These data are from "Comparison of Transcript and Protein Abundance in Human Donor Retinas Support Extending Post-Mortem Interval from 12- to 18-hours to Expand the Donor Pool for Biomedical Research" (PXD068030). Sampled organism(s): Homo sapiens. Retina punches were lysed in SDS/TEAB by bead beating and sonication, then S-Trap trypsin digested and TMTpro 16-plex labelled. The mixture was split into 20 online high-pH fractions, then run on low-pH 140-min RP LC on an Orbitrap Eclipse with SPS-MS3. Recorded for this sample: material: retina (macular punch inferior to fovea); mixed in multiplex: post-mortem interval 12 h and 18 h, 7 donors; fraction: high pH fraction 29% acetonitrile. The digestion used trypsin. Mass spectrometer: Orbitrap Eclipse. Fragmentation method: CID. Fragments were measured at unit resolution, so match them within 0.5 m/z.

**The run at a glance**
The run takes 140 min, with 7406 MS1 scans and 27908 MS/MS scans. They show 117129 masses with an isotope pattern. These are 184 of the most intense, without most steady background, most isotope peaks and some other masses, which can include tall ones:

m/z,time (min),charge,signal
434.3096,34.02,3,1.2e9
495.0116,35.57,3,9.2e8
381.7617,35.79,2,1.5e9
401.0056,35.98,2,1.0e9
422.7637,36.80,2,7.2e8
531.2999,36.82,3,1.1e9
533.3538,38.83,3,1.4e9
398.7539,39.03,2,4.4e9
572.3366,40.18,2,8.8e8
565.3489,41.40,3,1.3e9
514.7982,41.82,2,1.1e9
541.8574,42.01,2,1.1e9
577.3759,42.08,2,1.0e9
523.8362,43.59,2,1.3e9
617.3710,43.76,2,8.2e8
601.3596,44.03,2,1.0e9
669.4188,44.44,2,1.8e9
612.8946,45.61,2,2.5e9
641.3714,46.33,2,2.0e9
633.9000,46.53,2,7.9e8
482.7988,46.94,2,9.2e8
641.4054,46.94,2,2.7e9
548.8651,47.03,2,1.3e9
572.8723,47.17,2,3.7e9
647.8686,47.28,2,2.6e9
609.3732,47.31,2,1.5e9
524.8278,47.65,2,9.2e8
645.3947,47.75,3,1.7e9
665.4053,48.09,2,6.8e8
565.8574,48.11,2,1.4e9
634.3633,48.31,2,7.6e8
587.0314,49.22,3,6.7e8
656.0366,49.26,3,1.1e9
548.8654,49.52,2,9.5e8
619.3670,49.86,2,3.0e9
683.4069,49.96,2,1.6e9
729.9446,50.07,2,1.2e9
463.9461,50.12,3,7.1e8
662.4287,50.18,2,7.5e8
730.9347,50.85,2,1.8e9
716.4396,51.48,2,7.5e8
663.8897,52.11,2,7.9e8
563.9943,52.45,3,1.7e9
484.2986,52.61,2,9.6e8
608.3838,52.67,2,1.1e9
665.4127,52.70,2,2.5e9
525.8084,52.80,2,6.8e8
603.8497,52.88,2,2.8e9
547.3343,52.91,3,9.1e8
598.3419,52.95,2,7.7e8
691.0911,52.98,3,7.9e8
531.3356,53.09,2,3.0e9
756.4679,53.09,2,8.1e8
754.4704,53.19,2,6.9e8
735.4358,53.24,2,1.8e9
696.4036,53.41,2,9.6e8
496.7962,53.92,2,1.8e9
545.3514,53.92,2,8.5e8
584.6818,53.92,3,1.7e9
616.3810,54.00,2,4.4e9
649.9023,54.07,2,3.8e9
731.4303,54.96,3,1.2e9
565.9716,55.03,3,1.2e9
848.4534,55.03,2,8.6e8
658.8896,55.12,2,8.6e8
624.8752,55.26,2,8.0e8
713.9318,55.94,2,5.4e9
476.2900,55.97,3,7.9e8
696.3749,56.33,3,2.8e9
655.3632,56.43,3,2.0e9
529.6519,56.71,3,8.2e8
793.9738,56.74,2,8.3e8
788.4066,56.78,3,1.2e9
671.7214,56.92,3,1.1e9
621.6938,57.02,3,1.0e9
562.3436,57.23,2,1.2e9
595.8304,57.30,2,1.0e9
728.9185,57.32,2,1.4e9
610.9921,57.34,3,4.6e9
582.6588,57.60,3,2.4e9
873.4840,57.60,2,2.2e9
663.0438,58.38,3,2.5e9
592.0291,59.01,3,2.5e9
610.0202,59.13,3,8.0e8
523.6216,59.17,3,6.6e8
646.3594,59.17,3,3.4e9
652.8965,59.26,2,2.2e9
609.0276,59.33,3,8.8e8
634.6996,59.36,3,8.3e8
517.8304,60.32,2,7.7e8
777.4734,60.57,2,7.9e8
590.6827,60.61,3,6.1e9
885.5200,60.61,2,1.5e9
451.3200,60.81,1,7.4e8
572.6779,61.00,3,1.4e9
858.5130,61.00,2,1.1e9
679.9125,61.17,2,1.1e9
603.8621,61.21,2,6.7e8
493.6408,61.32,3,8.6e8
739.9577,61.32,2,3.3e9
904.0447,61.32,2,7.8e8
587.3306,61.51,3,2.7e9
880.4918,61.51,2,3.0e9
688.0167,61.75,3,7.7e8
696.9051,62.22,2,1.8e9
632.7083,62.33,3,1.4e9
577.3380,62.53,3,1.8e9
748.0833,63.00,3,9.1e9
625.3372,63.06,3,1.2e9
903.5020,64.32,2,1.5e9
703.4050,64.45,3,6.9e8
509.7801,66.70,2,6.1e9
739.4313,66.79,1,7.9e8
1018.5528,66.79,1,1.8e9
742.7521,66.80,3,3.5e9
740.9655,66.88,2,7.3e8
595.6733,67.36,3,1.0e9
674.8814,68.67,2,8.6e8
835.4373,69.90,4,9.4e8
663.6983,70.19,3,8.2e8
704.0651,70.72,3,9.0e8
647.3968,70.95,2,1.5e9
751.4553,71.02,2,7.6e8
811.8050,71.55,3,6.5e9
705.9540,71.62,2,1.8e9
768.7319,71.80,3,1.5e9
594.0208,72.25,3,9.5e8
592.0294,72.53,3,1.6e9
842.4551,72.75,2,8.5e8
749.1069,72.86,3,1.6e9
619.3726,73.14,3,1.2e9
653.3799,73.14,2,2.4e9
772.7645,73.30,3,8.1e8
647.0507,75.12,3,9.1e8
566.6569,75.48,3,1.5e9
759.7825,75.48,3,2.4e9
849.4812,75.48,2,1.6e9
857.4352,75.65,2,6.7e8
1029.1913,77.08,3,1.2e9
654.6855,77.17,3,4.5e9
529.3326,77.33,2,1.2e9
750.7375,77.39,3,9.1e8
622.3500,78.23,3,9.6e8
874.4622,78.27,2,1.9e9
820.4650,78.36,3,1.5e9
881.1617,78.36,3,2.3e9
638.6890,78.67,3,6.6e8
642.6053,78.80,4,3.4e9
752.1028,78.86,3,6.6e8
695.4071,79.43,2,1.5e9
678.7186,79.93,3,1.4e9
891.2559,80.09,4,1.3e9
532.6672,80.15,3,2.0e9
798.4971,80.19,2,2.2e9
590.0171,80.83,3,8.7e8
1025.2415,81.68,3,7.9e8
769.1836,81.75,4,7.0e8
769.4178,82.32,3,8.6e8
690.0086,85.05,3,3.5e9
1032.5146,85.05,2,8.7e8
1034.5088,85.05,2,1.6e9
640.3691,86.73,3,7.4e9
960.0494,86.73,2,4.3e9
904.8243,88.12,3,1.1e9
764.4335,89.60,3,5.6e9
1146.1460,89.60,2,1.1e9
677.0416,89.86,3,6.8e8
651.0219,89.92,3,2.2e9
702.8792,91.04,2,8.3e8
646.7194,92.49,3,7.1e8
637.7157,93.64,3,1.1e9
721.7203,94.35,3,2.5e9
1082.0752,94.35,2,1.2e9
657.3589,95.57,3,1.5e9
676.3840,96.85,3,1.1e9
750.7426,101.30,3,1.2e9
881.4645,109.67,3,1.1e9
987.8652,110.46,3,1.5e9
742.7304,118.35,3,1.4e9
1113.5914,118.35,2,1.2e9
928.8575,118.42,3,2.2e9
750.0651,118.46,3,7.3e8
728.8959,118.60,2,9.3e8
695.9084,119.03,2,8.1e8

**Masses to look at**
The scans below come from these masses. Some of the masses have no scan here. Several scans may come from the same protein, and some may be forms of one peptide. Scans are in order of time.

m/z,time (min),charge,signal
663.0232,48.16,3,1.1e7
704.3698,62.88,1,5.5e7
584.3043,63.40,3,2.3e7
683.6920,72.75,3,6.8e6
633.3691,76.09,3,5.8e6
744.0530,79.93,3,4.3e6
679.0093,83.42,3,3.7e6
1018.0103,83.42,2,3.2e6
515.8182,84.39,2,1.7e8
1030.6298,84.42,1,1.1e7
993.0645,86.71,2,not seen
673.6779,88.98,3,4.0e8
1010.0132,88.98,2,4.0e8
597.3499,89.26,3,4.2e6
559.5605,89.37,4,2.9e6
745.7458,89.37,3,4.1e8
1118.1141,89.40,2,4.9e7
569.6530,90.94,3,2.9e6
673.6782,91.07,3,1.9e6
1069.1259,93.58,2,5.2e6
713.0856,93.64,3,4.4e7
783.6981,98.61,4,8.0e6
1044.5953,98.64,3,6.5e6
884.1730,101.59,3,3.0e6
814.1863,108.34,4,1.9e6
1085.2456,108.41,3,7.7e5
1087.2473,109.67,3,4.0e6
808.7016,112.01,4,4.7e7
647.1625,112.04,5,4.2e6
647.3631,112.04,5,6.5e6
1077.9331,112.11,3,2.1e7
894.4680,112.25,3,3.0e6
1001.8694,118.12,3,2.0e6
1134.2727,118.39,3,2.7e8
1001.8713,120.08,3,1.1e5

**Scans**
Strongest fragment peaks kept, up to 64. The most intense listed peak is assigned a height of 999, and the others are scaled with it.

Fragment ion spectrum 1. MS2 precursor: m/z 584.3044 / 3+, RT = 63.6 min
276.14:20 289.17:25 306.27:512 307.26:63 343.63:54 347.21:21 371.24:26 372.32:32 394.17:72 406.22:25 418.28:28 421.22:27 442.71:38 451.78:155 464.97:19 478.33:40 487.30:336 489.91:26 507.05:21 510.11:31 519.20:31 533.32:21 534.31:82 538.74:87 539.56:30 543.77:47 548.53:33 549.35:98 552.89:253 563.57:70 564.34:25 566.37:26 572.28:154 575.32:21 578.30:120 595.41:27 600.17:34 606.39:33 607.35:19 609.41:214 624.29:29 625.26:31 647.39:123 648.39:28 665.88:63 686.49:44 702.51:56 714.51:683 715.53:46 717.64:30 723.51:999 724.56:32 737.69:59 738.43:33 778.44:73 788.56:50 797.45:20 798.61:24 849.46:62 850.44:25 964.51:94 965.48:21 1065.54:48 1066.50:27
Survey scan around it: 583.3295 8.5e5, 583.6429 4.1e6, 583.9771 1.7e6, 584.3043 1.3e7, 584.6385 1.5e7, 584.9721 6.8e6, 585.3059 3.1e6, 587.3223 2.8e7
Peak labels: 306.27 y2 +MR, 421.22 y3 +D, 534.31 y4 +I, 647.39 y5 +I, 778.44 y6 +M, 849.46 y7 +A, 964.51 y8 +D, 1065.54 y9 +T, 533.32 y9++, 418.28 b1 +[TMTpro]-I, 549.35 b2 +M, 686.49 b3 +H, 451.78 b5++ +TD, 487.30 b6++ +A, 552.89 b7++ +M, 609.41 b8++ +I, 665.88 b9++ +I, 723.51 b10++ +D, 289.17 y2-NH3, 714.51 b10-H2O++, 578.30 precursor-H2O+++, 648.39 y5 isotope, 850.44 y7 isotope, 965.48 y8 isotope, 1066.50 y9 isotope
Proposed peptide: [TMTpro]-IMHTDAMIIDMR
ID confidence: 0.99

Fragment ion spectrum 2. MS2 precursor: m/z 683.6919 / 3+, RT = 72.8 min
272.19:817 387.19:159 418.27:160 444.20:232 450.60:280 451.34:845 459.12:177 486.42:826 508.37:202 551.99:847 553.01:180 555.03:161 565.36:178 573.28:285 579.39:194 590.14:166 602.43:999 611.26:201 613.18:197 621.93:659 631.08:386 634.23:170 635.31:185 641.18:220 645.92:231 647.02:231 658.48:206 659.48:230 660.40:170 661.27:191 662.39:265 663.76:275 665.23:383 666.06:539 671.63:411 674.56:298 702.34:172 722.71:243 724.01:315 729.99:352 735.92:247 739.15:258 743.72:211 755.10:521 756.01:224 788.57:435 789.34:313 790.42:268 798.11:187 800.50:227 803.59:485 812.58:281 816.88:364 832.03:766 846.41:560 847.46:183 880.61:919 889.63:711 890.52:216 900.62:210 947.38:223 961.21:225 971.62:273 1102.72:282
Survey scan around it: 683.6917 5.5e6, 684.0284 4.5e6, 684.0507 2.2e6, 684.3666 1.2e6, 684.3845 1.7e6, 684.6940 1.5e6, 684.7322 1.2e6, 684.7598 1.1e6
Peak labels: 272.19 y2 +PR, 387.19 y3 +D, 444.20 y4 +G, 573.28 y5 +E, 702.34 y6 +E, 789.34 y7 +S, 846.41 y8 +G, 947.38 y9 +T, 816.88 y15++, 418.27 b1 +[TMTpro]-L, 659.48 b3 +LQ, 900.62 b5 +QL, 971.62 b6 +A, 1102.72 b7 +M, 602.43 b8++ +T, 631.08 b9++ +G, 674.56 b10++ +S, 739.15 b11++ +E, 803.59 b12++ +E, 832.03 b13++ +G, 889.63 b14++ +D, 621.93 b9-H2O++, 729.99 b11-H2O++, 880.61 b14-H2O++, 847.46 y8 isotope
Proposed peptide: [TMTpro]-LLQQLAMTGSEEGDPR
ID confidence: 0.99

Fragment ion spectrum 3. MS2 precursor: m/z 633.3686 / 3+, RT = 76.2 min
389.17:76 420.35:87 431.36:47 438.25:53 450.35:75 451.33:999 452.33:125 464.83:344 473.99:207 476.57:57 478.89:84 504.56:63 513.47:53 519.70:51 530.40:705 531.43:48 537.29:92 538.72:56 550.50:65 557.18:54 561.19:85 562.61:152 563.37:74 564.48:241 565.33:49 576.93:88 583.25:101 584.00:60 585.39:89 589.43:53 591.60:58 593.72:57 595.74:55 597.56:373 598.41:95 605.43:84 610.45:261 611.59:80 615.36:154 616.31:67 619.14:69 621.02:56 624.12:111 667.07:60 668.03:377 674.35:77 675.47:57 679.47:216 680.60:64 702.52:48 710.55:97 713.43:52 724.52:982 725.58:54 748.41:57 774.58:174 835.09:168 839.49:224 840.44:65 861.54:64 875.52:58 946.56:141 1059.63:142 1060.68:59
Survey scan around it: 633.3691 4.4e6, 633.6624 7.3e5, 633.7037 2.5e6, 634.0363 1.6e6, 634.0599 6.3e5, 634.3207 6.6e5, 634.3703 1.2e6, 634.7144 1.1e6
Peak labels: 451.33 y1 +K[TMTpro], 564.48 y2 +I, 679.47 y3 +D, 839.49 y4 +C[Carbamidomethyl], 420.35 y4++, 774.58 b4, 875.52 b5 +T, 438.25 b5++, 946.56 b6 +A, 473.99 b6++, 1059.63 b7 +L, 530.40 b7++, 610.45 b8++ +C[Carbamidomethyl], 668.03 b9++ +D, 724.52 b10++ +I, 464.83 b6-H2O++, 452.33 y1 isotope, 565.33 y2 isotope, 680.60 y3 isotope, 840.44 y4 isotope, 1060.68 b7 isotope
Proposed peptide: [TMTpro]-EQLVTALC[Carbamidomethyl]DIK[TMTpro]
ID confidence: 0.99

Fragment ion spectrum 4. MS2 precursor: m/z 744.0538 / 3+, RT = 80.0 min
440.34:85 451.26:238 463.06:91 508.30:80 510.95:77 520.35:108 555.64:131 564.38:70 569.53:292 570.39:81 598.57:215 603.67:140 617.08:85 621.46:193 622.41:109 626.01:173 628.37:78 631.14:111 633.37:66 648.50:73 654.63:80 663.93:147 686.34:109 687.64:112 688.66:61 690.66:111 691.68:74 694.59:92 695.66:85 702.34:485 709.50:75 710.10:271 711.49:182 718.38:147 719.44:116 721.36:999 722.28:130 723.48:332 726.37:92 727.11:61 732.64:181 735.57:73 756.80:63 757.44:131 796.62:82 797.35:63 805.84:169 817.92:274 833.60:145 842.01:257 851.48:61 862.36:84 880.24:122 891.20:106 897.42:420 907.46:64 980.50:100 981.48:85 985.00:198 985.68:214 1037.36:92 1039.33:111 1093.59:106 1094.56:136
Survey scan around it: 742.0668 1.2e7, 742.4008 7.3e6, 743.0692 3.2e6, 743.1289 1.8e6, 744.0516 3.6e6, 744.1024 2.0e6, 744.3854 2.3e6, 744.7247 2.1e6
Peak labels: 451.26 y3 +YLR, 508.30 y4 +G, 621.46 y5 +I, 851.48 y7 +DN[Deamidated], 980.50 y8 +E, 1093.59 y9 +L, 686.34 b3 +[TMTpro]-FSF, 569.53 b7++, 626.01 b8++ +L, 690.66 b9++ +E, 718.38 y6-H2O
Proposed peptide: [TMTpro]-FSFHTNVLEDN[Deamidated]IGYLR
ID confidence: 0.90

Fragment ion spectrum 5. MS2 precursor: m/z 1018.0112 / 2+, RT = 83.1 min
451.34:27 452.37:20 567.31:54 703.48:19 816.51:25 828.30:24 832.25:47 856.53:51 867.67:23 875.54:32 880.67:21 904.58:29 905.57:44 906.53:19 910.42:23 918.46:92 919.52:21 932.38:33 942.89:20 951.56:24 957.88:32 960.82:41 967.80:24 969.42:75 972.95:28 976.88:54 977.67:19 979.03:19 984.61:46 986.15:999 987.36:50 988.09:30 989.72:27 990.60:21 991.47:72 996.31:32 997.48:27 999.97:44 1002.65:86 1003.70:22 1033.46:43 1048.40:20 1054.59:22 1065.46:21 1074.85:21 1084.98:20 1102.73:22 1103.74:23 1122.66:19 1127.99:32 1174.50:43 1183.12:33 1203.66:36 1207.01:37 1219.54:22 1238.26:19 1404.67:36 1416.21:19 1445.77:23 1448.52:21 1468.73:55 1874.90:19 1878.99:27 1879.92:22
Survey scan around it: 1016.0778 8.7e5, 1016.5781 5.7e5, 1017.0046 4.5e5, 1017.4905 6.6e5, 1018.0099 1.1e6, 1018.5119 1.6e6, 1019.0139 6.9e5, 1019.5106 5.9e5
Peak labels: 703.48 y6, 816.51 y7 +L, 1002.65 y9 +GE, 1468.73 y13, 567.31 b2 +[TMTpro]-FD, 918.46 b5 +M[Oxidation]FG, 1033.46 b6 +D, 1219.54 b8 +GE, 1445.77 b10 +LL, 984.61 y9-H2O, 919.52 b5 isotope, 1003.70 y9 isotope
Proposed peptide: [TMTpro]-FDM[Oxidation]FGDGELLTQVSR
ID confidence: 0.90

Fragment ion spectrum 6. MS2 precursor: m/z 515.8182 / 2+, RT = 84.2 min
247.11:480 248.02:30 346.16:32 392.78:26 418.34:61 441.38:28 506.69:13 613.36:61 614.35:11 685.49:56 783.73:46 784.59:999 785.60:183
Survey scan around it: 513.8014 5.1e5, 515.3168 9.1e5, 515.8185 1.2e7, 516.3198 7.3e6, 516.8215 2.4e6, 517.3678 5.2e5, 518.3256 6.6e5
Peak labels: 247.11 y2 +PM, 346.16 y3 +V, 613.36 y6 +PGI, 418.34 b1 +[TMTpro]-I, 685.49 b4 +PGI, 784.59 b5 +V, 441.38 y4-H2O, 614.35 y6 isotope, 785.60 b5 isotope
Proposed peptide: [TMTpro]-IPGIVPM
ID confidence: 0.98

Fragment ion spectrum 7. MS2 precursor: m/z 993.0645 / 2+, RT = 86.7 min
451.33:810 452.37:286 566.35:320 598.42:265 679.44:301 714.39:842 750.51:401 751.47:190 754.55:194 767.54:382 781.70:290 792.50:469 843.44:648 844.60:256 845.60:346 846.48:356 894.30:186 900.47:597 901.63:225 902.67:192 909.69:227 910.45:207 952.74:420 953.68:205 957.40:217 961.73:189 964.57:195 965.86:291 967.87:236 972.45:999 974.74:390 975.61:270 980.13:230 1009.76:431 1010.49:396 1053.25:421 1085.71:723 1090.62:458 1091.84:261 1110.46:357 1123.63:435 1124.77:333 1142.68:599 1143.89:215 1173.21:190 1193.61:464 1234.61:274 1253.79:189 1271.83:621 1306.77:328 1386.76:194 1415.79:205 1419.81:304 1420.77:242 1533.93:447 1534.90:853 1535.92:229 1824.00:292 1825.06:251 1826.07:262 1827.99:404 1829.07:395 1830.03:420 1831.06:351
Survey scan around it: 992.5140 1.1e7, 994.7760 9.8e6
Peak labels: 451.33 y1 +K[TMTpro], 566.35 y2 +D, 679.44 y3 +L, 792.50 y4 +L, 1085.71 y7 +PPV, 1142.68 y8 +G, 1271.83 y9 +E, 1386.76 y10 +D, 1533.93 y11 +F, 767.54 y11++, 714.39 b3 +[TMTpro]-FFD, 843.44 b4 +E, 900.47 b5 +G, 1193.61 b8 +PPV, 1306.77 b9 +L, 1419.81 b10 +L, 1534.90 b11 +D, 1253.79 y9-H2O, 844.60 b4 isotope, 901.63 b5 isotope, 1420.77 b10 isotope, 1535.92 b11 isotope
Proposed peptide: [TMTpro]-FFDEGPPVLLDK[TMTpro]
ID confidence: 0.99

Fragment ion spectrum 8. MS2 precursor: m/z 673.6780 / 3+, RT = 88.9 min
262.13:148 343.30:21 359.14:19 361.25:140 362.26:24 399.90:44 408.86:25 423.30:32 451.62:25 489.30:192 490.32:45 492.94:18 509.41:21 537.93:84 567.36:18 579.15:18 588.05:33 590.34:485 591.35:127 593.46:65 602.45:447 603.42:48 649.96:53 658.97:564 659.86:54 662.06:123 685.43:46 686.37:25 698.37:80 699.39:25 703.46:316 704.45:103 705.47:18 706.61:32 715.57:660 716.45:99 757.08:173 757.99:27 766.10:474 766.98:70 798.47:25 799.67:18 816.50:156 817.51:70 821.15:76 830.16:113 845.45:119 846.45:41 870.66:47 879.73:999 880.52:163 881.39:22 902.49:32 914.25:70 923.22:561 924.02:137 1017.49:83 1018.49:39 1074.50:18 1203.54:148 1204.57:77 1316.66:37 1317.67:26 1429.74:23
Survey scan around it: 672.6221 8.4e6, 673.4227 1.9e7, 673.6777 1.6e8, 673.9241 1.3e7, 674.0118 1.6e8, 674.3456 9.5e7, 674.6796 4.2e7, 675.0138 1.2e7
Against scan 5, the neutral mass is about 16.00 Da lighter. Shared peaks include that scan's b2, y6 and y7. Shifted by that mass: that scan's b5 to 902.49, b6 to 1017.49, b8 to 1203.54, b10 to 1429.74.
Peak labels: 262.13 y2 +SR, 361.25 y3 +V, 489.30 y4 +Q, 590.34 y5 +T, 703.46 y6 +L, 816.50 y7 +L, 408.86 y7++, 588.05 y11++, 567.36 b2 +[TMTpro]-FD, 698.37 b3 +M, 845.45 b4 +F, 902.49 b5 +G, 1017.49 b6 +D, 1074.50 b7 +G, 537.93 b7++, 1203.54 b8 +E, 602.45 b8++, 1316.66 b9 +L, 658.97 b9++, 1429.74 b10 +L, 715.57 b10++, 766.10 b11++ +T, 830.16 b12++ +Q, 879.73 b13++ +V, 923.22 b14++ +S, 685.43 y6-H2O, 798.47 y7-H2O, 399.90 y7-H2O++, 593.46 b8-H2O++, 649.96 b9-H2O++, 757.08 b11-H2O++, 362.26 y3 isotope, 490.32 y4 isotope, 591.35 y5 isotope, 699.39 b3 isotope, 704.45 y6 isotope, 817.51 y7 isotope, 846.45 b4 isotope, 1018.49 b6 isotope, 1204.57 b8 isotope, 1317.67 b9 isotope
Proposed peptide: [TMTpro]-FDMFGDGELLTQVSR
ID confidence: 0.99

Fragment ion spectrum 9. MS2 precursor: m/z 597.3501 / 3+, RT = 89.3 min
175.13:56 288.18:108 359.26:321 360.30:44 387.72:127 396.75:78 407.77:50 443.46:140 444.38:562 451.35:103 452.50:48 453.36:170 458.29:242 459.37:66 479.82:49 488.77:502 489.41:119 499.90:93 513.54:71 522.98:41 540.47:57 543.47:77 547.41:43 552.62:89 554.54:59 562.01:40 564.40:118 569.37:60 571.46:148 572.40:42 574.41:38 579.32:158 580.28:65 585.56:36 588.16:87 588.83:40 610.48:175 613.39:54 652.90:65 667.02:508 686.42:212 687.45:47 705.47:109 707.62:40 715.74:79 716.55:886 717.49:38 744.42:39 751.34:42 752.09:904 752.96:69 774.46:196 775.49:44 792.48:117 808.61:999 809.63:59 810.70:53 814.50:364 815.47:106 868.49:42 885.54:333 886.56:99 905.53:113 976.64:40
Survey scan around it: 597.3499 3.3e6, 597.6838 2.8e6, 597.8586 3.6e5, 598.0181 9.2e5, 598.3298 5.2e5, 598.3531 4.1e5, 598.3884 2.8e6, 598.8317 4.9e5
Peak labels: 175.13 y1 +R, 288.18 y2 +L, 359.26 y3 +A, 458.29 y4 +V, 571.46 y5 +I, 686.42 y6 +D, 814.50 y7 +Q, 407.77 y7++, 885.54 y8 +A, 443.46 y8++, 499.90 y9++ +I, 543.47 y10++ +S, 705.47 b4, 792.48 b5 +S, 905.53 b6 +I, 453.36 b6++, 976.64 b7 +A, 488.77 b7++, 610.48 b9++ +QD, 667.02 b10++ +I, 716.55 b11++ +V, 752.09 b12++ +A, 808.61 b13++ +L, 868.49 y8-NH3, 574.41 b3-H2O, 774.46 b5-H2O, 479.82 b7-H2O++, 564.40 a3, 360.30 y3 isotope, 459.37 y4 isotope, 572.40 y5 isotope, 775.49 b5-H2O isotope, 815.47 y7 isotope, 886.56 y8 isotope
Proposed peptide: [TMTpro]-SEALSIAQDIVALR
ID confidence: 0.99

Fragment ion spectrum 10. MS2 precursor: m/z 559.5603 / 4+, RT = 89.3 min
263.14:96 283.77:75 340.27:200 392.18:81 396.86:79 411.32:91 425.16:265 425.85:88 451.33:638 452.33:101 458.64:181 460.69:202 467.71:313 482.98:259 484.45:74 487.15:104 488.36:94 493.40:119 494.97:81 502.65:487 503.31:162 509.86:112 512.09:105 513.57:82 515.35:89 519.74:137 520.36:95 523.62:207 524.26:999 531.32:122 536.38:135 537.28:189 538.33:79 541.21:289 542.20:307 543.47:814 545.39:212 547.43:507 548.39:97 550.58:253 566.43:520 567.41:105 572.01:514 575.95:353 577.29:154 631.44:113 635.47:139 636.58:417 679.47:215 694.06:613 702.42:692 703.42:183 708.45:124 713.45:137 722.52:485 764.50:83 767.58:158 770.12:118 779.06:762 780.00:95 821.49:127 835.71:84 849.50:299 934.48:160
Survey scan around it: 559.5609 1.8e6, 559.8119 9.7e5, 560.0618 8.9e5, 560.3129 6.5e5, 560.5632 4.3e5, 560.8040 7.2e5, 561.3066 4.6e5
Compared with scan 7, this peptide measures about 250.10 Da heavier. Recurring here: that scan's y1, y2, y3 and y11++.
Peak labels: 451.33 y1 +K[TMTpro], 566.43 y2 +D, 283.77 y2++, 679.47 y3 +L, 340.27 y3++, 396.86 y4++ +L, 494.97 y6++ +PV, 543.47 y7++ +P, 572.01 y8++ +G, 636.58 y9++ +E, 694.06 y10++ +D, 767.58 y11++ +F, 702.42 b3 +[TMTpro]-SYF, 849.50 b4 +F, 575.95 b7++ +DEG, 722.52 b10++ +PPV, 779.06 b11++ +L, 835.71 b12++ +L, 770.12 b11-H2O++, 821.49 a4, 452.33 y1 isotope, 567.41 y2 isotope, 703.42 b3 isotope
Proposed peptide: [TMTpro]-SYFFDEGPPVLLDK[TMTpro]
ID confidence: 0.99

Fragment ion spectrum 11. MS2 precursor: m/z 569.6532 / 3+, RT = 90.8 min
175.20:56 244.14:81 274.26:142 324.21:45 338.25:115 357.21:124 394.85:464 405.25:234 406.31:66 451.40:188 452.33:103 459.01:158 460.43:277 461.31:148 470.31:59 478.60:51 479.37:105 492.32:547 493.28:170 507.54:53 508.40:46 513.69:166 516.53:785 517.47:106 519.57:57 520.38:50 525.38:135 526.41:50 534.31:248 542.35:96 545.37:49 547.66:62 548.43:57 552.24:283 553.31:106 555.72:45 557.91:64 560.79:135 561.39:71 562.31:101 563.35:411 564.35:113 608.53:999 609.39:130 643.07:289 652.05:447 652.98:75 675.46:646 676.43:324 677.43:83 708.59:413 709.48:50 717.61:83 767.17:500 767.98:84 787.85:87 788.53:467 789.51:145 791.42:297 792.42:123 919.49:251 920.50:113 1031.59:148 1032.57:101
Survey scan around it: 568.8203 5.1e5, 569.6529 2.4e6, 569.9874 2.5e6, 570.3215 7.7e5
Peak labels: 175.20 y1 +R, 274.26 y2 +V, 405.25 y3 +M, 492.32 y4 +S, 563.35 y5 +A, 791.42 y7 +DL, 919.49 y8 +Q, 460.43 y8++, 562.31 b2 +[TMTpro]-QE, 675.46 b3 +I, 788.53 b4 +I, 394.85 b4++, 459.01 b5++ +Q, 1031.59 b6 +D, 516.53 b6++, 608.53 b8++ +LA, 652.05 b9++ +S, 717.61 b10++ +M, 767.17 b11++ +V, 451.40 y8-H2O++, 643.07 b9-H2O++, 708.59 b10-H2O++, 534.31 a2, 406.31 y3 isotope, 493.28 y4 isotope, 564.35 y5 isotope, 789.51 b4 isotope, 792.42 y7 isotope, 920.50 y8 isotope
Proposed peptide: [TMTpro]-QEIIQDLASMVR
ID confidence: 0.98

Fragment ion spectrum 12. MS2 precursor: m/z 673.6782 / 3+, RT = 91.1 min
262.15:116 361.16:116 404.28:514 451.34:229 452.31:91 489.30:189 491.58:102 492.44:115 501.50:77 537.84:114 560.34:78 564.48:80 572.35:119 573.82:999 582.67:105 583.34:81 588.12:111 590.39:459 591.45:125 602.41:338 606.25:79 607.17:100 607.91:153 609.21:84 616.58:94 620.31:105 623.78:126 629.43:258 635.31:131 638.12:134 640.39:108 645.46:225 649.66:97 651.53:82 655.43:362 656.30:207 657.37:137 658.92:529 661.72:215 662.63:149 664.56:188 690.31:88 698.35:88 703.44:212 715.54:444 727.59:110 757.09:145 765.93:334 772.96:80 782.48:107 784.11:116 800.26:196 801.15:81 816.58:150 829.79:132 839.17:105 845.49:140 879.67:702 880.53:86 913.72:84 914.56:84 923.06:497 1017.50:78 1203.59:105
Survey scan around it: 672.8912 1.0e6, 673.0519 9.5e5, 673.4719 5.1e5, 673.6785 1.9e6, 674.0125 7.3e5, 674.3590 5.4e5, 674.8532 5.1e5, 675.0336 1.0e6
Same precursor as scan 8, but 2 min later. Shared peaks include scan 8's b14++, y2, y3, y4, y5, y6, y7 and y11++.
Peak labels: 262.15 y2 +SR, 361.16 y3 +V, 489.30 y4 +Q, 590.39 y5 +T, 703.44 y6 +L, 816.58 y7 +L, 588.12 y11++, 661.72 y12++ +F, 698.35 b3 +[TMTpro]-FDM, 845.49 b4 +F, 1017.50 b6 +GD, 537.84 b7++ +G, 1203.59 b8 +E, 602.41 b8++, 658.92 b9++ +L, 715.54 b10++ +L, 765.93 b11++ +T, 879.67 b13++ +QV, 923.06 b14++ +S, 572.35 y5-H2O, 757.09 b11-H2O++, 591.45 y5 isotope
Proposed peptide: [TMTpro]-FDMFGDGELLTQVSR
ID confidence: 0.99

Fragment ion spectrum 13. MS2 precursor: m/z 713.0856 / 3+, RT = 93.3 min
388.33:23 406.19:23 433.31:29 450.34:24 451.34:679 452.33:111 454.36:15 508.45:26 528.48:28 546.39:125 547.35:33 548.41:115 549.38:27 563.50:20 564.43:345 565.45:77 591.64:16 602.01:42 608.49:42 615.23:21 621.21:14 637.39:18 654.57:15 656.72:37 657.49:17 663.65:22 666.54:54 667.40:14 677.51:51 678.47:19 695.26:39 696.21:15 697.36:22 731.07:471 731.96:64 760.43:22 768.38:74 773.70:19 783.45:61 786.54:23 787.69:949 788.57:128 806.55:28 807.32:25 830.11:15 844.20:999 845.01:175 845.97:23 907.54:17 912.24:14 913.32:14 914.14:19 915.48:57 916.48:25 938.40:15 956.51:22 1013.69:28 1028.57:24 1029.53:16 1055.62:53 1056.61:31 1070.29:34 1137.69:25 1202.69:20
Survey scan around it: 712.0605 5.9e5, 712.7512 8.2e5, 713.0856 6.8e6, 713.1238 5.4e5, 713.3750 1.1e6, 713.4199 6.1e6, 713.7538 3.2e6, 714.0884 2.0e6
Peak labels: 451.34 y1 +K[TMTpro], 564.43 y2 +I, 677.51 y3 +L, 806.55 y4 +E, 546.39 b2 +[TMTpro]-QI, 956.51 b6, 1055.62 b7 +V, 1202.69 b8 +F, 602.01 b8++, 666.54 b9++ +E, 731.07 b10++ +E, 787.69 b11++ +L, 844.20 b12++ +I, 452.33 y1 isotope, 565.45 y2 isotope, 678.47 y3 isotope, 1056.61 b7 isotope
Proposed peptide: [TMTpro]-QIPSPEVFEELIK[TMTpro]
ID confidence: 0.99

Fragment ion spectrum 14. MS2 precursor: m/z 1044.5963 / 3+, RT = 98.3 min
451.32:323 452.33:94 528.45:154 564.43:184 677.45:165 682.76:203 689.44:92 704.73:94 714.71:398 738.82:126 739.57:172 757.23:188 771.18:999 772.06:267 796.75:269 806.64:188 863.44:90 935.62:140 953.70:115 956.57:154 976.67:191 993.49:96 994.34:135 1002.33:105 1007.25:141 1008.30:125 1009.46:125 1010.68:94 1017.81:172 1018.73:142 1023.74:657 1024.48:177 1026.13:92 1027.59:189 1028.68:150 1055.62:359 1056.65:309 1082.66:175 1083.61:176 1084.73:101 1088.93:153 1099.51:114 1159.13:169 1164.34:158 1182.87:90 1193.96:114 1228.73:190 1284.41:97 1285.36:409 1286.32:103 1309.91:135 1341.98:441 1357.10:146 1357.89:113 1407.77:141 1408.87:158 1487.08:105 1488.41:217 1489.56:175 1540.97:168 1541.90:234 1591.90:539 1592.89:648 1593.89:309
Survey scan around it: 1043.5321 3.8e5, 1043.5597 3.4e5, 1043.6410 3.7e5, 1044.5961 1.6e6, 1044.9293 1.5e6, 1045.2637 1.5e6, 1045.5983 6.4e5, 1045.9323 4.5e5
Against scan 13, the neutral mass is about 994.53 Da heavier. Shared peaks include scan 13's y1, y2, y3 and y4. Moved by the same mass: that scan's b2 to 1540.97 (b11 here).
Peak labels: 451.32 y1 +K[TMTpro], 564.43 y2 +I, 677.45 y3 +L, 806.64 y4 +E, 935.62 y5 +E, 1082.66 y6 +F, 1407.77 y9 +PEV, 1591.90 y11 +PS, 796.75 y11++, 1088.93 y16++, 1357.10 y21++, 689.44 b3 +[TMTpro]-DRI, 956.57 b6 +PGI, 1055.62 b7 +V, 528.45 b7++, 714.71 b10++ +PM[Oxidation]Q, 1540.97 b11 +I, 771.18 b11++, 452.33 y1 isotope, 1592.89 y11 isotope
Proposed peptide: [TMTpro]-DRIPGIVPM[Oxidation]QIPSPEVFEELIK[TMTpro]
ID confidence: 0.99

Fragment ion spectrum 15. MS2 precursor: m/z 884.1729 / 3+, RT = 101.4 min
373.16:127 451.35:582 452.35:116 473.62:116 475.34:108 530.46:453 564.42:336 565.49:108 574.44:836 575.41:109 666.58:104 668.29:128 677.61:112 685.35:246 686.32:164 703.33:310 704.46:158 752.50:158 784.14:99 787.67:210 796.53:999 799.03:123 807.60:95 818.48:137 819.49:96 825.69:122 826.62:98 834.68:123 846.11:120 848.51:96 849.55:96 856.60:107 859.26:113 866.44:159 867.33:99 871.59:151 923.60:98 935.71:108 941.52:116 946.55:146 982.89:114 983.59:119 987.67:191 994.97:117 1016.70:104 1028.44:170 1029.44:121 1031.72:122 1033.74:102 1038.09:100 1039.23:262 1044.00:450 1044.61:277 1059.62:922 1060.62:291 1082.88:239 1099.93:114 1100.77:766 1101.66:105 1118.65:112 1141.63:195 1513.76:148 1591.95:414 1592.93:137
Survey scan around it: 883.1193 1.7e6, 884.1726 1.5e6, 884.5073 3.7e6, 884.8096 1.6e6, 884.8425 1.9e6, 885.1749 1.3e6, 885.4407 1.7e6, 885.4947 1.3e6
Against scan 14, this peptide measures about 481.27 Da lighter. Recurring here: that scan's y1, y2, y3, y5, y11 and y11++. Shifted by that mass, divided by the ion's charge: scan 14's b6 to 475.34 (b2 here), b7 to 574.44 (b3 here), b11 to 1059.62 (b7 here), b11++ to 530.46 (b7++ here).
Peak labels: 451.35 y1 +K[TMTpro], 564.42 y2 +I, 677.61 y3 +L, 935.71 y5 +EE, 1591.95 y11, 796.53 y11++, 1039.23 y15++, 475.34 b2 +[TMTpro]-GI, 574.44 b3 +V, 818.48 b5 +PM[Oxidation], 946.55 b6 +Q, 1059.62 b7 +I, 530.46 b7++, 987.67 b15++, 1044.00 b16++ +L, 1100.77 b17++ +I, 787.67 y11-H2O++, 849.55 b13-H2O++, 452.35 y1 isotope, 565.49 y2 isotope, 575.41 b3 isotope, 1060.62 b7 isotope, 1592.93 y11 isotope
Proposed peptide: [TMTpro]-GIVPM[Oxidation]QIPSPEVFEELIK[TMTpro]
ID confidence: 0.95

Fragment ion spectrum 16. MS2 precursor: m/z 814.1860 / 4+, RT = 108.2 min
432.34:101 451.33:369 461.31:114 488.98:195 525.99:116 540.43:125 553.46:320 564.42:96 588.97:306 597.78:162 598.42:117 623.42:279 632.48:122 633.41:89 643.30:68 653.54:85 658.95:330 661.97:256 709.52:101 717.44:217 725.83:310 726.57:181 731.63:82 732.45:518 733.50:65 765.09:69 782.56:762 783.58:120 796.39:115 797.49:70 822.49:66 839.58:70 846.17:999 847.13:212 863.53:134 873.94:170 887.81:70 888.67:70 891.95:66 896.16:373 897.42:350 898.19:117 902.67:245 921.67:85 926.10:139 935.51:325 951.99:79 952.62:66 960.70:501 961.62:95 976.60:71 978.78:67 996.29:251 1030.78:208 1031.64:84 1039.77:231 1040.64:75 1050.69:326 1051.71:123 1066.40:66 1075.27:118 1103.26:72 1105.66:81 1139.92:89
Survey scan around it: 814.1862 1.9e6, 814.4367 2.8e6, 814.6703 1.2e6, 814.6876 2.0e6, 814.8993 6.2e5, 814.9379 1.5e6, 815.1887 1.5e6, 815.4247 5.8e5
Peak labels: 451.33 y1 +K[TMTpro], 564.42 y2 +I, 540.43 y6++, 661.97 y8++ +QD, 725.83 y9++ +Q, 782.56 y10++ +L, 896.16 y12++ +NI, 960.70 y13++ +E, 996.29 y14++ +A, 1039.77 y15++ +S, 1075.27 y16++ +A, 1139.92 y17++ +E, 863.53 b5, 976.60 b6 +L, 1105.66 b7 +E, 846.17 b13++, 902.67 b14++ +L, 597.78 y7++ or y12+++, 732.45 b4 or b11++, 1030.78 b16++ or y15-H2O++
Proposed peptide: [TMTpro]-SQIVMLEASAENILQQDFC[Carbamidomethyl]HAIK[TMTpro]
ID confidence: 0.99

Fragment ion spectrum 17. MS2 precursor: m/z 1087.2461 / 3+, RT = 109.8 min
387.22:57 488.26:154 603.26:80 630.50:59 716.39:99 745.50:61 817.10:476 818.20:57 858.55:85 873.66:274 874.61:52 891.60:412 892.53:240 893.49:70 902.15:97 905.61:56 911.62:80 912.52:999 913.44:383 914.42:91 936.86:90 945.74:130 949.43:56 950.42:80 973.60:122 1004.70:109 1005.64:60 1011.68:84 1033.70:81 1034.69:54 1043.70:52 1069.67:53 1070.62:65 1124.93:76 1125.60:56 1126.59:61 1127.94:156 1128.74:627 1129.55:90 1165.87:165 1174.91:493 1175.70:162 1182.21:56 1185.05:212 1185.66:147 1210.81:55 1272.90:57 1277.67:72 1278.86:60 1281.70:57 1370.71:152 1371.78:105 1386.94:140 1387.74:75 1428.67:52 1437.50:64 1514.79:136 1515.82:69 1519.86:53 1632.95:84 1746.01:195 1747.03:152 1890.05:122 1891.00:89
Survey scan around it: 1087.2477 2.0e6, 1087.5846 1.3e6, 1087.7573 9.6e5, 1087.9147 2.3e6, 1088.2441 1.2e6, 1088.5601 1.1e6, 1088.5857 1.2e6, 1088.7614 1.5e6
Peak labels: 387.22 y3 +PDR, 488.26 y4 +T, 716.39 y6 +DI, 912.52 y8 +PV, 1011.68 y9 +V, 1126.59 y10 +D, 1370.71 y12 +PF, 1514.79 y14 +GS, 630.50 b3 +[TMTpro]-LLV, 905.61 b5 +QF, 1033.70 b6 +Q, 1277.67 b8 +DE, 1519.86 b11 +GGQ, 1632.95 b12 +L, 817.10 b12++, 1746.01 b13 +L, 873.66 b13++, 902.15 b14++ +G, 1890.05 b15 +S, 945.74 b15++, 1174.91 b19++, 1272.90 b21++ +PV, 1386.94 b23++ +DI, 1437.50 b24++ +T, 1165.87 b19-H2O++, 913.44 y8 isotope, 1034.69 b6 isotope, 1278.86 b8 isotope, 1371.78 y12 isotope, 1515.82 y14 isotope, 1747.03 b13 isotope, 1891.00 b15 isotope
Proposed peptide: [TMTpro]-LLVQFQDEGGQLLGSPFDVPVDITPDR
ID confidence: 0.99

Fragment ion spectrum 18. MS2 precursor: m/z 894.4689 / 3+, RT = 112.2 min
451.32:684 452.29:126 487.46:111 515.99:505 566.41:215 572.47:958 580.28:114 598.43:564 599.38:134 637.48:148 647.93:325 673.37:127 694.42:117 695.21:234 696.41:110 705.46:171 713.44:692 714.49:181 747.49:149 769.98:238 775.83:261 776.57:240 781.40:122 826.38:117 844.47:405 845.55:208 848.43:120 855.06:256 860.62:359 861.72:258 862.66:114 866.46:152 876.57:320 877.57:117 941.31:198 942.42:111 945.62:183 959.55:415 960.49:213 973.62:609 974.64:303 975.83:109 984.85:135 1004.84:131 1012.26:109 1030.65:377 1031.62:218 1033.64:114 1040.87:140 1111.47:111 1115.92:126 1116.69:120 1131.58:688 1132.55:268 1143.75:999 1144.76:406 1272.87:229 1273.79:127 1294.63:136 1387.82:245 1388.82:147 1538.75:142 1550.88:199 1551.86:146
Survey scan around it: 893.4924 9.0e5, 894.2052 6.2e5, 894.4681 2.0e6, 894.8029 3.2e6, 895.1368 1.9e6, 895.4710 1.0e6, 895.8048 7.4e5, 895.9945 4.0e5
Peak labels: 451.32 y1 +K[TMTpro], 598.43 y2 +F, 713.44 y3 +D, 844.47 y4 +M, 959.55 y5 +D, 1131.58 y7 +N[Deamidated]G, 566.41 y7++, 1294.63 y8 +Y, 647.93 y8++, 705.46 y9++ +D, 1538.75 y10 +E, 769.98 y10++, 855.06 y12++ +GI, 747.49 b4, 860.62 b5 +I, 973.62 b6 +L, 1030.65 b7 +G, 515.99 b7++, 1143.75 b8 +I, 572.47 b8++, 1272.87 b9 +E, 1387.82 b10 +D, 694.42 b10++, 1550.88 b11 +Y, 775.83 b11++, 1033.64 b16-H2O++, 945.62 a6, 826.38 y11++ or y4-H2O, 452.29 y1 isotope, 599.38 y2 isotope, 714.49 y3 isotope, 845.55 y4 isotope, 960.49 y5 isotope, 974.64 b6 isotope, 1031.62 b7 isotope, 1144.76 b8 isotope, 1273.79 b9 isotope, 1388.82 b10 isotope, 1551.86 b11 isotope
Proposed peptide: [TMTpro]-LLTDILGIEDYN[Deamidated]GDMDFK[TMTpro]
ID confidence: 0.90

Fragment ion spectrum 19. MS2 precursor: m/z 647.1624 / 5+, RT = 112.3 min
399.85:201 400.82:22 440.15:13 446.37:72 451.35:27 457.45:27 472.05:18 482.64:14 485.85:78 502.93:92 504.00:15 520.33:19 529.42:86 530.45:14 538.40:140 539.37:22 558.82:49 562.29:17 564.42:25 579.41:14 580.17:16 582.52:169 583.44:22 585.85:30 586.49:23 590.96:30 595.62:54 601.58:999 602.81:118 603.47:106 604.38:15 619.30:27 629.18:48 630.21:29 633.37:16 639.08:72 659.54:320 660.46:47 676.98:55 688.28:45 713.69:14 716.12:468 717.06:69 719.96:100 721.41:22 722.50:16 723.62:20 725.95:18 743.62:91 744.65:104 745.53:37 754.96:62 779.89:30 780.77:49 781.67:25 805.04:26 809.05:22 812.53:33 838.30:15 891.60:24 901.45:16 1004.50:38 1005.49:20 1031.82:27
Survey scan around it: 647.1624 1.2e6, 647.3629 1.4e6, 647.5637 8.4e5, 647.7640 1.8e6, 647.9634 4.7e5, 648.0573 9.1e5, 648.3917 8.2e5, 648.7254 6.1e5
Peak labels: 451.35 y1 +K[TMTpro], 399.85 y4++ +PHL, 529.42 y7++ +SGD, 582.52 y13+++, 601.58 y14+++ +G, 719.96 y17+++ +EIL, 743.62 y18+++ +A, 721.41 b4, 891.60 b6 +VA, 1004.50 b7 +L, 502.93 b7++, 538.40 b8++ +A, 716.12 b11++ +EIL, 744.65 b12++ +G, 659.54 y9++ or b10++, 1005.49 b7 isotope
Proposed peptide: [TMTpro]-VTSEVALAEILGADLQM[Oxidation]LSGDPHLK[TMTpro]
ID confidence: 0.99

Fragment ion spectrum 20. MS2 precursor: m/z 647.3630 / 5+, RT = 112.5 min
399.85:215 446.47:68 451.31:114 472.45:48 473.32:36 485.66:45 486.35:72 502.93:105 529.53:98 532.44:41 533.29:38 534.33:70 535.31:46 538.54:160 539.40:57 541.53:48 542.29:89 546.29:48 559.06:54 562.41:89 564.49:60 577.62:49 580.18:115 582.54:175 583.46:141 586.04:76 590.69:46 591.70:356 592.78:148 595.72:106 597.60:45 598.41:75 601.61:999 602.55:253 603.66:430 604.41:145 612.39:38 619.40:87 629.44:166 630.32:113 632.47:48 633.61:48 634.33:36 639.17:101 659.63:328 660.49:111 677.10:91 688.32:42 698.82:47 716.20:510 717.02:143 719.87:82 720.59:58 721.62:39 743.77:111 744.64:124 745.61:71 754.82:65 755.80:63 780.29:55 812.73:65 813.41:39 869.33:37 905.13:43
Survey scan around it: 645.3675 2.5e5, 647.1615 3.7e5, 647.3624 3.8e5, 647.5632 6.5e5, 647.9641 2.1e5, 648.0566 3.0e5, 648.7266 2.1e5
Peak labels: 451.31 y1 +K[TMTpro], 399.85 y4++ +PHL, 582.54 y13+++, 601.61 y14+++ +G, 639.17 y15+++ +L, 719.87 y17+++ +EI, 716.20 b11++, 744.64 b12++ +G, 659.63 y9++ or b10++
Proposed peptide: [TMTpro]-VTSEVALAEILGADLQM[Oxidation]LSGDPHLK[TMTpro] picked at isotope +1
ID confidence: 0.99

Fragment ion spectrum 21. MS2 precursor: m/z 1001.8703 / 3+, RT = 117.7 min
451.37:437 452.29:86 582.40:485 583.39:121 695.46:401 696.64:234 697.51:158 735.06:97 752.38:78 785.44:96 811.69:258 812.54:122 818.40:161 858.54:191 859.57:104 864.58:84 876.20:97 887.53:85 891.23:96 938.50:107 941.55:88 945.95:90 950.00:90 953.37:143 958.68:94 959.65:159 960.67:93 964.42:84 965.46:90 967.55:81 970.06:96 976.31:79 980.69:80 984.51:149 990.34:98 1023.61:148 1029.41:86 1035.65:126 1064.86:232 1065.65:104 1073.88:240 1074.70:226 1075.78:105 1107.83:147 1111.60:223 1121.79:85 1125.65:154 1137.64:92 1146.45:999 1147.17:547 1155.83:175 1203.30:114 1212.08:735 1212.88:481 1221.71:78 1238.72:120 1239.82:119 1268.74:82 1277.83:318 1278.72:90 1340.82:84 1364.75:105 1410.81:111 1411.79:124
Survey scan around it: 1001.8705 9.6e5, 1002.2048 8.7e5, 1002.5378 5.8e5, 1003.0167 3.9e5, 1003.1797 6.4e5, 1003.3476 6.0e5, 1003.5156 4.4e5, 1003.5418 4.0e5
Peak labels: 451.37 y1 +K[TMTpro], 582.40 y2 +M, 695.46 y3 +I, 858.54 y4 +Y, 959.65 y5 +T, 1364.75 y8 +EEF, 976.31 y15++, 864.58 b5, 1238.72 b9, 1410.81 b11 +TA, 1073.88 b18++, 1212.08 b20++ +YI, 941.55 y5-H2O, 1221.71 b9-NH3, 811.69 b14-H2O++, 876.20 b15-H2O++, 1146.45 b19-H2O++, 452.29 y1 isotope, 583.39 y2 isotope, 696.64 y3 isotope, 859.57 y4 isotope, 960.67 y5 isotope
Proposed peptide: [TMTpro]-SM[Oxidation]VILTSSVTAGTAEEFTYIMK[TMTpro]
ID confidence: 0.99

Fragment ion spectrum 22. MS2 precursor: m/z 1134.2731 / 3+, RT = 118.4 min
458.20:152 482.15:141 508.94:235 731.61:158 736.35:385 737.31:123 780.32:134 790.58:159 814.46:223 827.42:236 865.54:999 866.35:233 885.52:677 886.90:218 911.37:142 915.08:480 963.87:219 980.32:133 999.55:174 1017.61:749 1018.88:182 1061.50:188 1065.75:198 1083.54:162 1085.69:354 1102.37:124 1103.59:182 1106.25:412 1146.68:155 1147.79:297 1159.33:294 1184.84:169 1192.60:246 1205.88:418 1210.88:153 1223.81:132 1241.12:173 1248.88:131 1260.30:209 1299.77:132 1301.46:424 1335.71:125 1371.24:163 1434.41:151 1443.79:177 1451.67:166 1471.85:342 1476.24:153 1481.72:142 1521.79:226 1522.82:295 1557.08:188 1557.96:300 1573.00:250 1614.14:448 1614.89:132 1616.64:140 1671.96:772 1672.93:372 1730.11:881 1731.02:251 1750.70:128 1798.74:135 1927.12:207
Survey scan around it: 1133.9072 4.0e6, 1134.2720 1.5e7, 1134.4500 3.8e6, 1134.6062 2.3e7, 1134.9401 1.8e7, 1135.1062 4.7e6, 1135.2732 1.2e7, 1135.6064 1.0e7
Compared with scan 9, the neutral mass is about 1610.77 Da heavier. The peaks in common include scan 9's y7 and y8. Moved by the same mass, divided by the ion's charge: scan 9's b11++ to 1521.79 (b26++ here), b13++ to 1614.14 (b28++ here).
Peak labels: 814.46 y7, 885.52 y8 +A, 1085.69 y10 +SI, 1730.11 y16, 865.54 y16++, 915.08 y17++ +V, 1192.60 y22++, 790.58 b4, 1017.61 b7 +AGV, 1146.68 b8 +E, 1471.85 b11 +PDI, 1573.00 b12 +T, 1671.96 b13 +V, 1102.37 b18++, 1521.79 b26++, 1614.14 b28++ +AL, 1614.89 y15-H2O, 999.55 b7-H2O, 1672.93 b13 isotope, 1731.02 y16 isotope
Proposed peptide: [TMTpro]-AWDLAGVEPDITVPM[Oxidation]SEALSIAQDIVALR
ID confidence: 0.90

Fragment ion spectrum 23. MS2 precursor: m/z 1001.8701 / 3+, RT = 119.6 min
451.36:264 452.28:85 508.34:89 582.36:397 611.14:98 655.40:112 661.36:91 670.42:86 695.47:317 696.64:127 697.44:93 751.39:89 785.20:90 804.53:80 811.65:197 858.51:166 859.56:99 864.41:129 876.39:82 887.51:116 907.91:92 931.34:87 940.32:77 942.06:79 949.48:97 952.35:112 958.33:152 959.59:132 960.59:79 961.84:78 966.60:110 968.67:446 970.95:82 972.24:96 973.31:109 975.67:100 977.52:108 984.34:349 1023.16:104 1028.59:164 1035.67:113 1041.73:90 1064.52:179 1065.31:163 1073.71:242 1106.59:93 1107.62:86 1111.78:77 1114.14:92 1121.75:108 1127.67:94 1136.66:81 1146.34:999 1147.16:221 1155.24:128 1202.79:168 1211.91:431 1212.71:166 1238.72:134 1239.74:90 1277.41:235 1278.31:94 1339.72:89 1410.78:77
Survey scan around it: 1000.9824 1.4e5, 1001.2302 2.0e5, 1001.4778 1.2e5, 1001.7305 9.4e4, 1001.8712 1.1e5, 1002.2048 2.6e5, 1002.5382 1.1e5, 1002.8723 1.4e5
The same precursor as scan 21, but 2 min later. Recurring here: that scan's b11, b18++, b20++, y1, y2, y3, y4 and y5.
Peak labels: 451.36 y1 +K[TMTpro], 582.36 y2 +M, 695.47 y3 +I, 858.51 y4 +Y, 959.59 y5 +T, 1106.59 y6 +F, 751.39 b4, 1238.72 b9, 1339.72 b10 +T, 1410.78 b11 +A, 785.20 b13++ +GT, 949.48 b16++ +AEE, 1023.16 b17++ +F, 1073.71 b18++ +T, 1155.24 b19++ +Y, 1211.91 b20++ +I, 1277.41 b21++ +M, 811.65 b14-H2O++, 940.32 b16-H2O++, 1064.52 b18-H2O++, 1146.34 b19-H2O++, 1202.79 b20-H2O++, 1111.78 a8, 452.28 y1 isotope, 696.64 y3 isotope, 859.56 y4 isotope, 960.59 y5 isotope, 1239.74 b9 isotope
Proposed peptide: [TMTpro]-SM[Oxidation]VILTSSVTAGTAEEFTYIMK[TMTpro]
ID confidence: 0.99

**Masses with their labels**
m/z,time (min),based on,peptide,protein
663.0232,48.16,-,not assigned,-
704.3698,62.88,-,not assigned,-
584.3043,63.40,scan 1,[TMTpro]-IMHTDAMIIDMR,RBP3
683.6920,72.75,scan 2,[TMTpro]-LLQQLAMTGSEEGDPR,GAPVD1
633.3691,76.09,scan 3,[TMTpro]-EQLVTALC[Carbamidomethyl]DIK[TMTpro],PSMA4
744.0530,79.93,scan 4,[TMTpro]-FSFHTNVLEDN[Deamidated]IGYLR,RBP3
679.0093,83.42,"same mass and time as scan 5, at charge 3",[TMTpro]-FDM[Oxidation]FGDGELLTQVSR,RBP3
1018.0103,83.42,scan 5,[TMTpro]-FDM[Oxidation]FGDGELLTQVSR,RBP3
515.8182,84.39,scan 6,[TMTpro]-IPGIVPM,RBP3
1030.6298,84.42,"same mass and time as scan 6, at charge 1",[TMTpro]-IPGIVPM,RBP3
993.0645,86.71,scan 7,[TMTpro]-FFDEGPPVLLDK[TMTpro],RBP3
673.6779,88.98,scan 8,[TMTpro]-FDMFGDGELLTQVSR,RBP3
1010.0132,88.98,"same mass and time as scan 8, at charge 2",[TMTpro]-FDMFGDGELLTQVSR,RBP3
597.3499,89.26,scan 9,[TMTpro]-SEALSIAQDIVALR,RBP3
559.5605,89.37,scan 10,[TMTpro]-SYFFDEGPPVLLDK[TMTpro],RBP3
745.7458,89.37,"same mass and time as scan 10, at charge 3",[TMTpro]-SYFFDEGPPVLLDK[TMTpro],RBP3
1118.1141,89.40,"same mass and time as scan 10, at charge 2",[TMTpro]-SYFFDEGPPVLLDK[TMTpro],RBP3
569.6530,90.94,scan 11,[TMTpro]-QEIIQDLASMVR,AGO3
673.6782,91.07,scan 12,[TMTpro]-FDMFGDGELLTQVSR,RBP3
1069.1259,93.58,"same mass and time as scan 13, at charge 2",[TMTpro]-QIPSPEVFEELIK[TMTpro],RBP3
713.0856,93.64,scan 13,[TMTpro]-QIPSPEVFEELIK[TMTpro],RBP3
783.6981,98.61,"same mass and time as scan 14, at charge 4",[TMTpro]-DRIPGIVPM[Oxidation]QIPSPEVFEELIK[TMTpro],RBP3
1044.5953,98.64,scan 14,[TMTpro]-DRIPGIVPM[Oxidation]QIPSPEVFEELIK[TMTpro],RBP3
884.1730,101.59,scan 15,[TMTpro]-GIVPM[Oxidation]QIPSPEVFEELIK[TMTpro],RBP3
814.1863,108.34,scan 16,[TMTpro]-SQIVMLEASAENILQQDFC[Carbamidomethyl]HAIK[TMTpro],PNPT1
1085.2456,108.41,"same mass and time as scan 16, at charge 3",[TMTpro]-SQIVMLEASAENILQQDFC[Carbamidomethyl]HAIK[TMTpro],PNPT1
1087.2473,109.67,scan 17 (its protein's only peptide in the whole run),[TMTpro]-LLVQFQDEGGQLLGSPFDVPVDITPDR,NLE1 (rests on one peptide)
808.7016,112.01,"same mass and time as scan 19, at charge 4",[TMTpro]-VTSEVALAEILGADLQM[Oxidation]LSGDPHLK[TMTpro],RBP3
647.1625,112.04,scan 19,[TMTpro]-VTSEVALAEILGADLQM[Oxidation]LSGDPHLK[TMTpro],RBP3
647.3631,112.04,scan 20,[TMTpro]-VTSEVALAEILGADLQM[Oxidation]LSGDPHLK[TMTpro] picked at isotope +1,RBP3
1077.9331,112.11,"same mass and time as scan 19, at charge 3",[TMTpro]-VTSEVALAEILGADLQM[Oxidation]LSGDPHLK[TMTpro],RBP3
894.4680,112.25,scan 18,[TMTpro]-LLTDILGIEDYN[Deamidated]GDMDFK[TMTpro],PNPT1
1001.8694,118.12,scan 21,[TMTpro]-SM[Oxidation]VILTSSVTAGTAEEFTYIMK[TMTpro],RBP3
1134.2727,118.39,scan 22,[TMTpro]-AWDLAGVEPDITVPM[Oxidation]SEALSIAQDIVALR,RBP3
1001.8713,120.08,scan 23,[TMTpro]-SM[Oxidation]VILTSSVTAGTAEEFTYIMK[TMTpro],RBP3

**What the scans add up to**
- Scans 1, 4, 5, 6, 7, 8, 9, 10, 12, 13, 14, 15, 19, 20, 21, 22 and 23: 13 peptides of Retinol-binding protein 3 (RBP3, P10745). These scans cover residues 906-934, 975-999, 1009-1061, 1071-1082, 1097-1110 and 1138-1159 of its 1247 residues.
- Scans 16 and 18: 2 peptides of Polyribonucleotide nucleotidyltransferase 1, mitochondrial (PNPT1, Q8TCS8). These scans cover residues 224-246 and 529-546 of its 783 residues.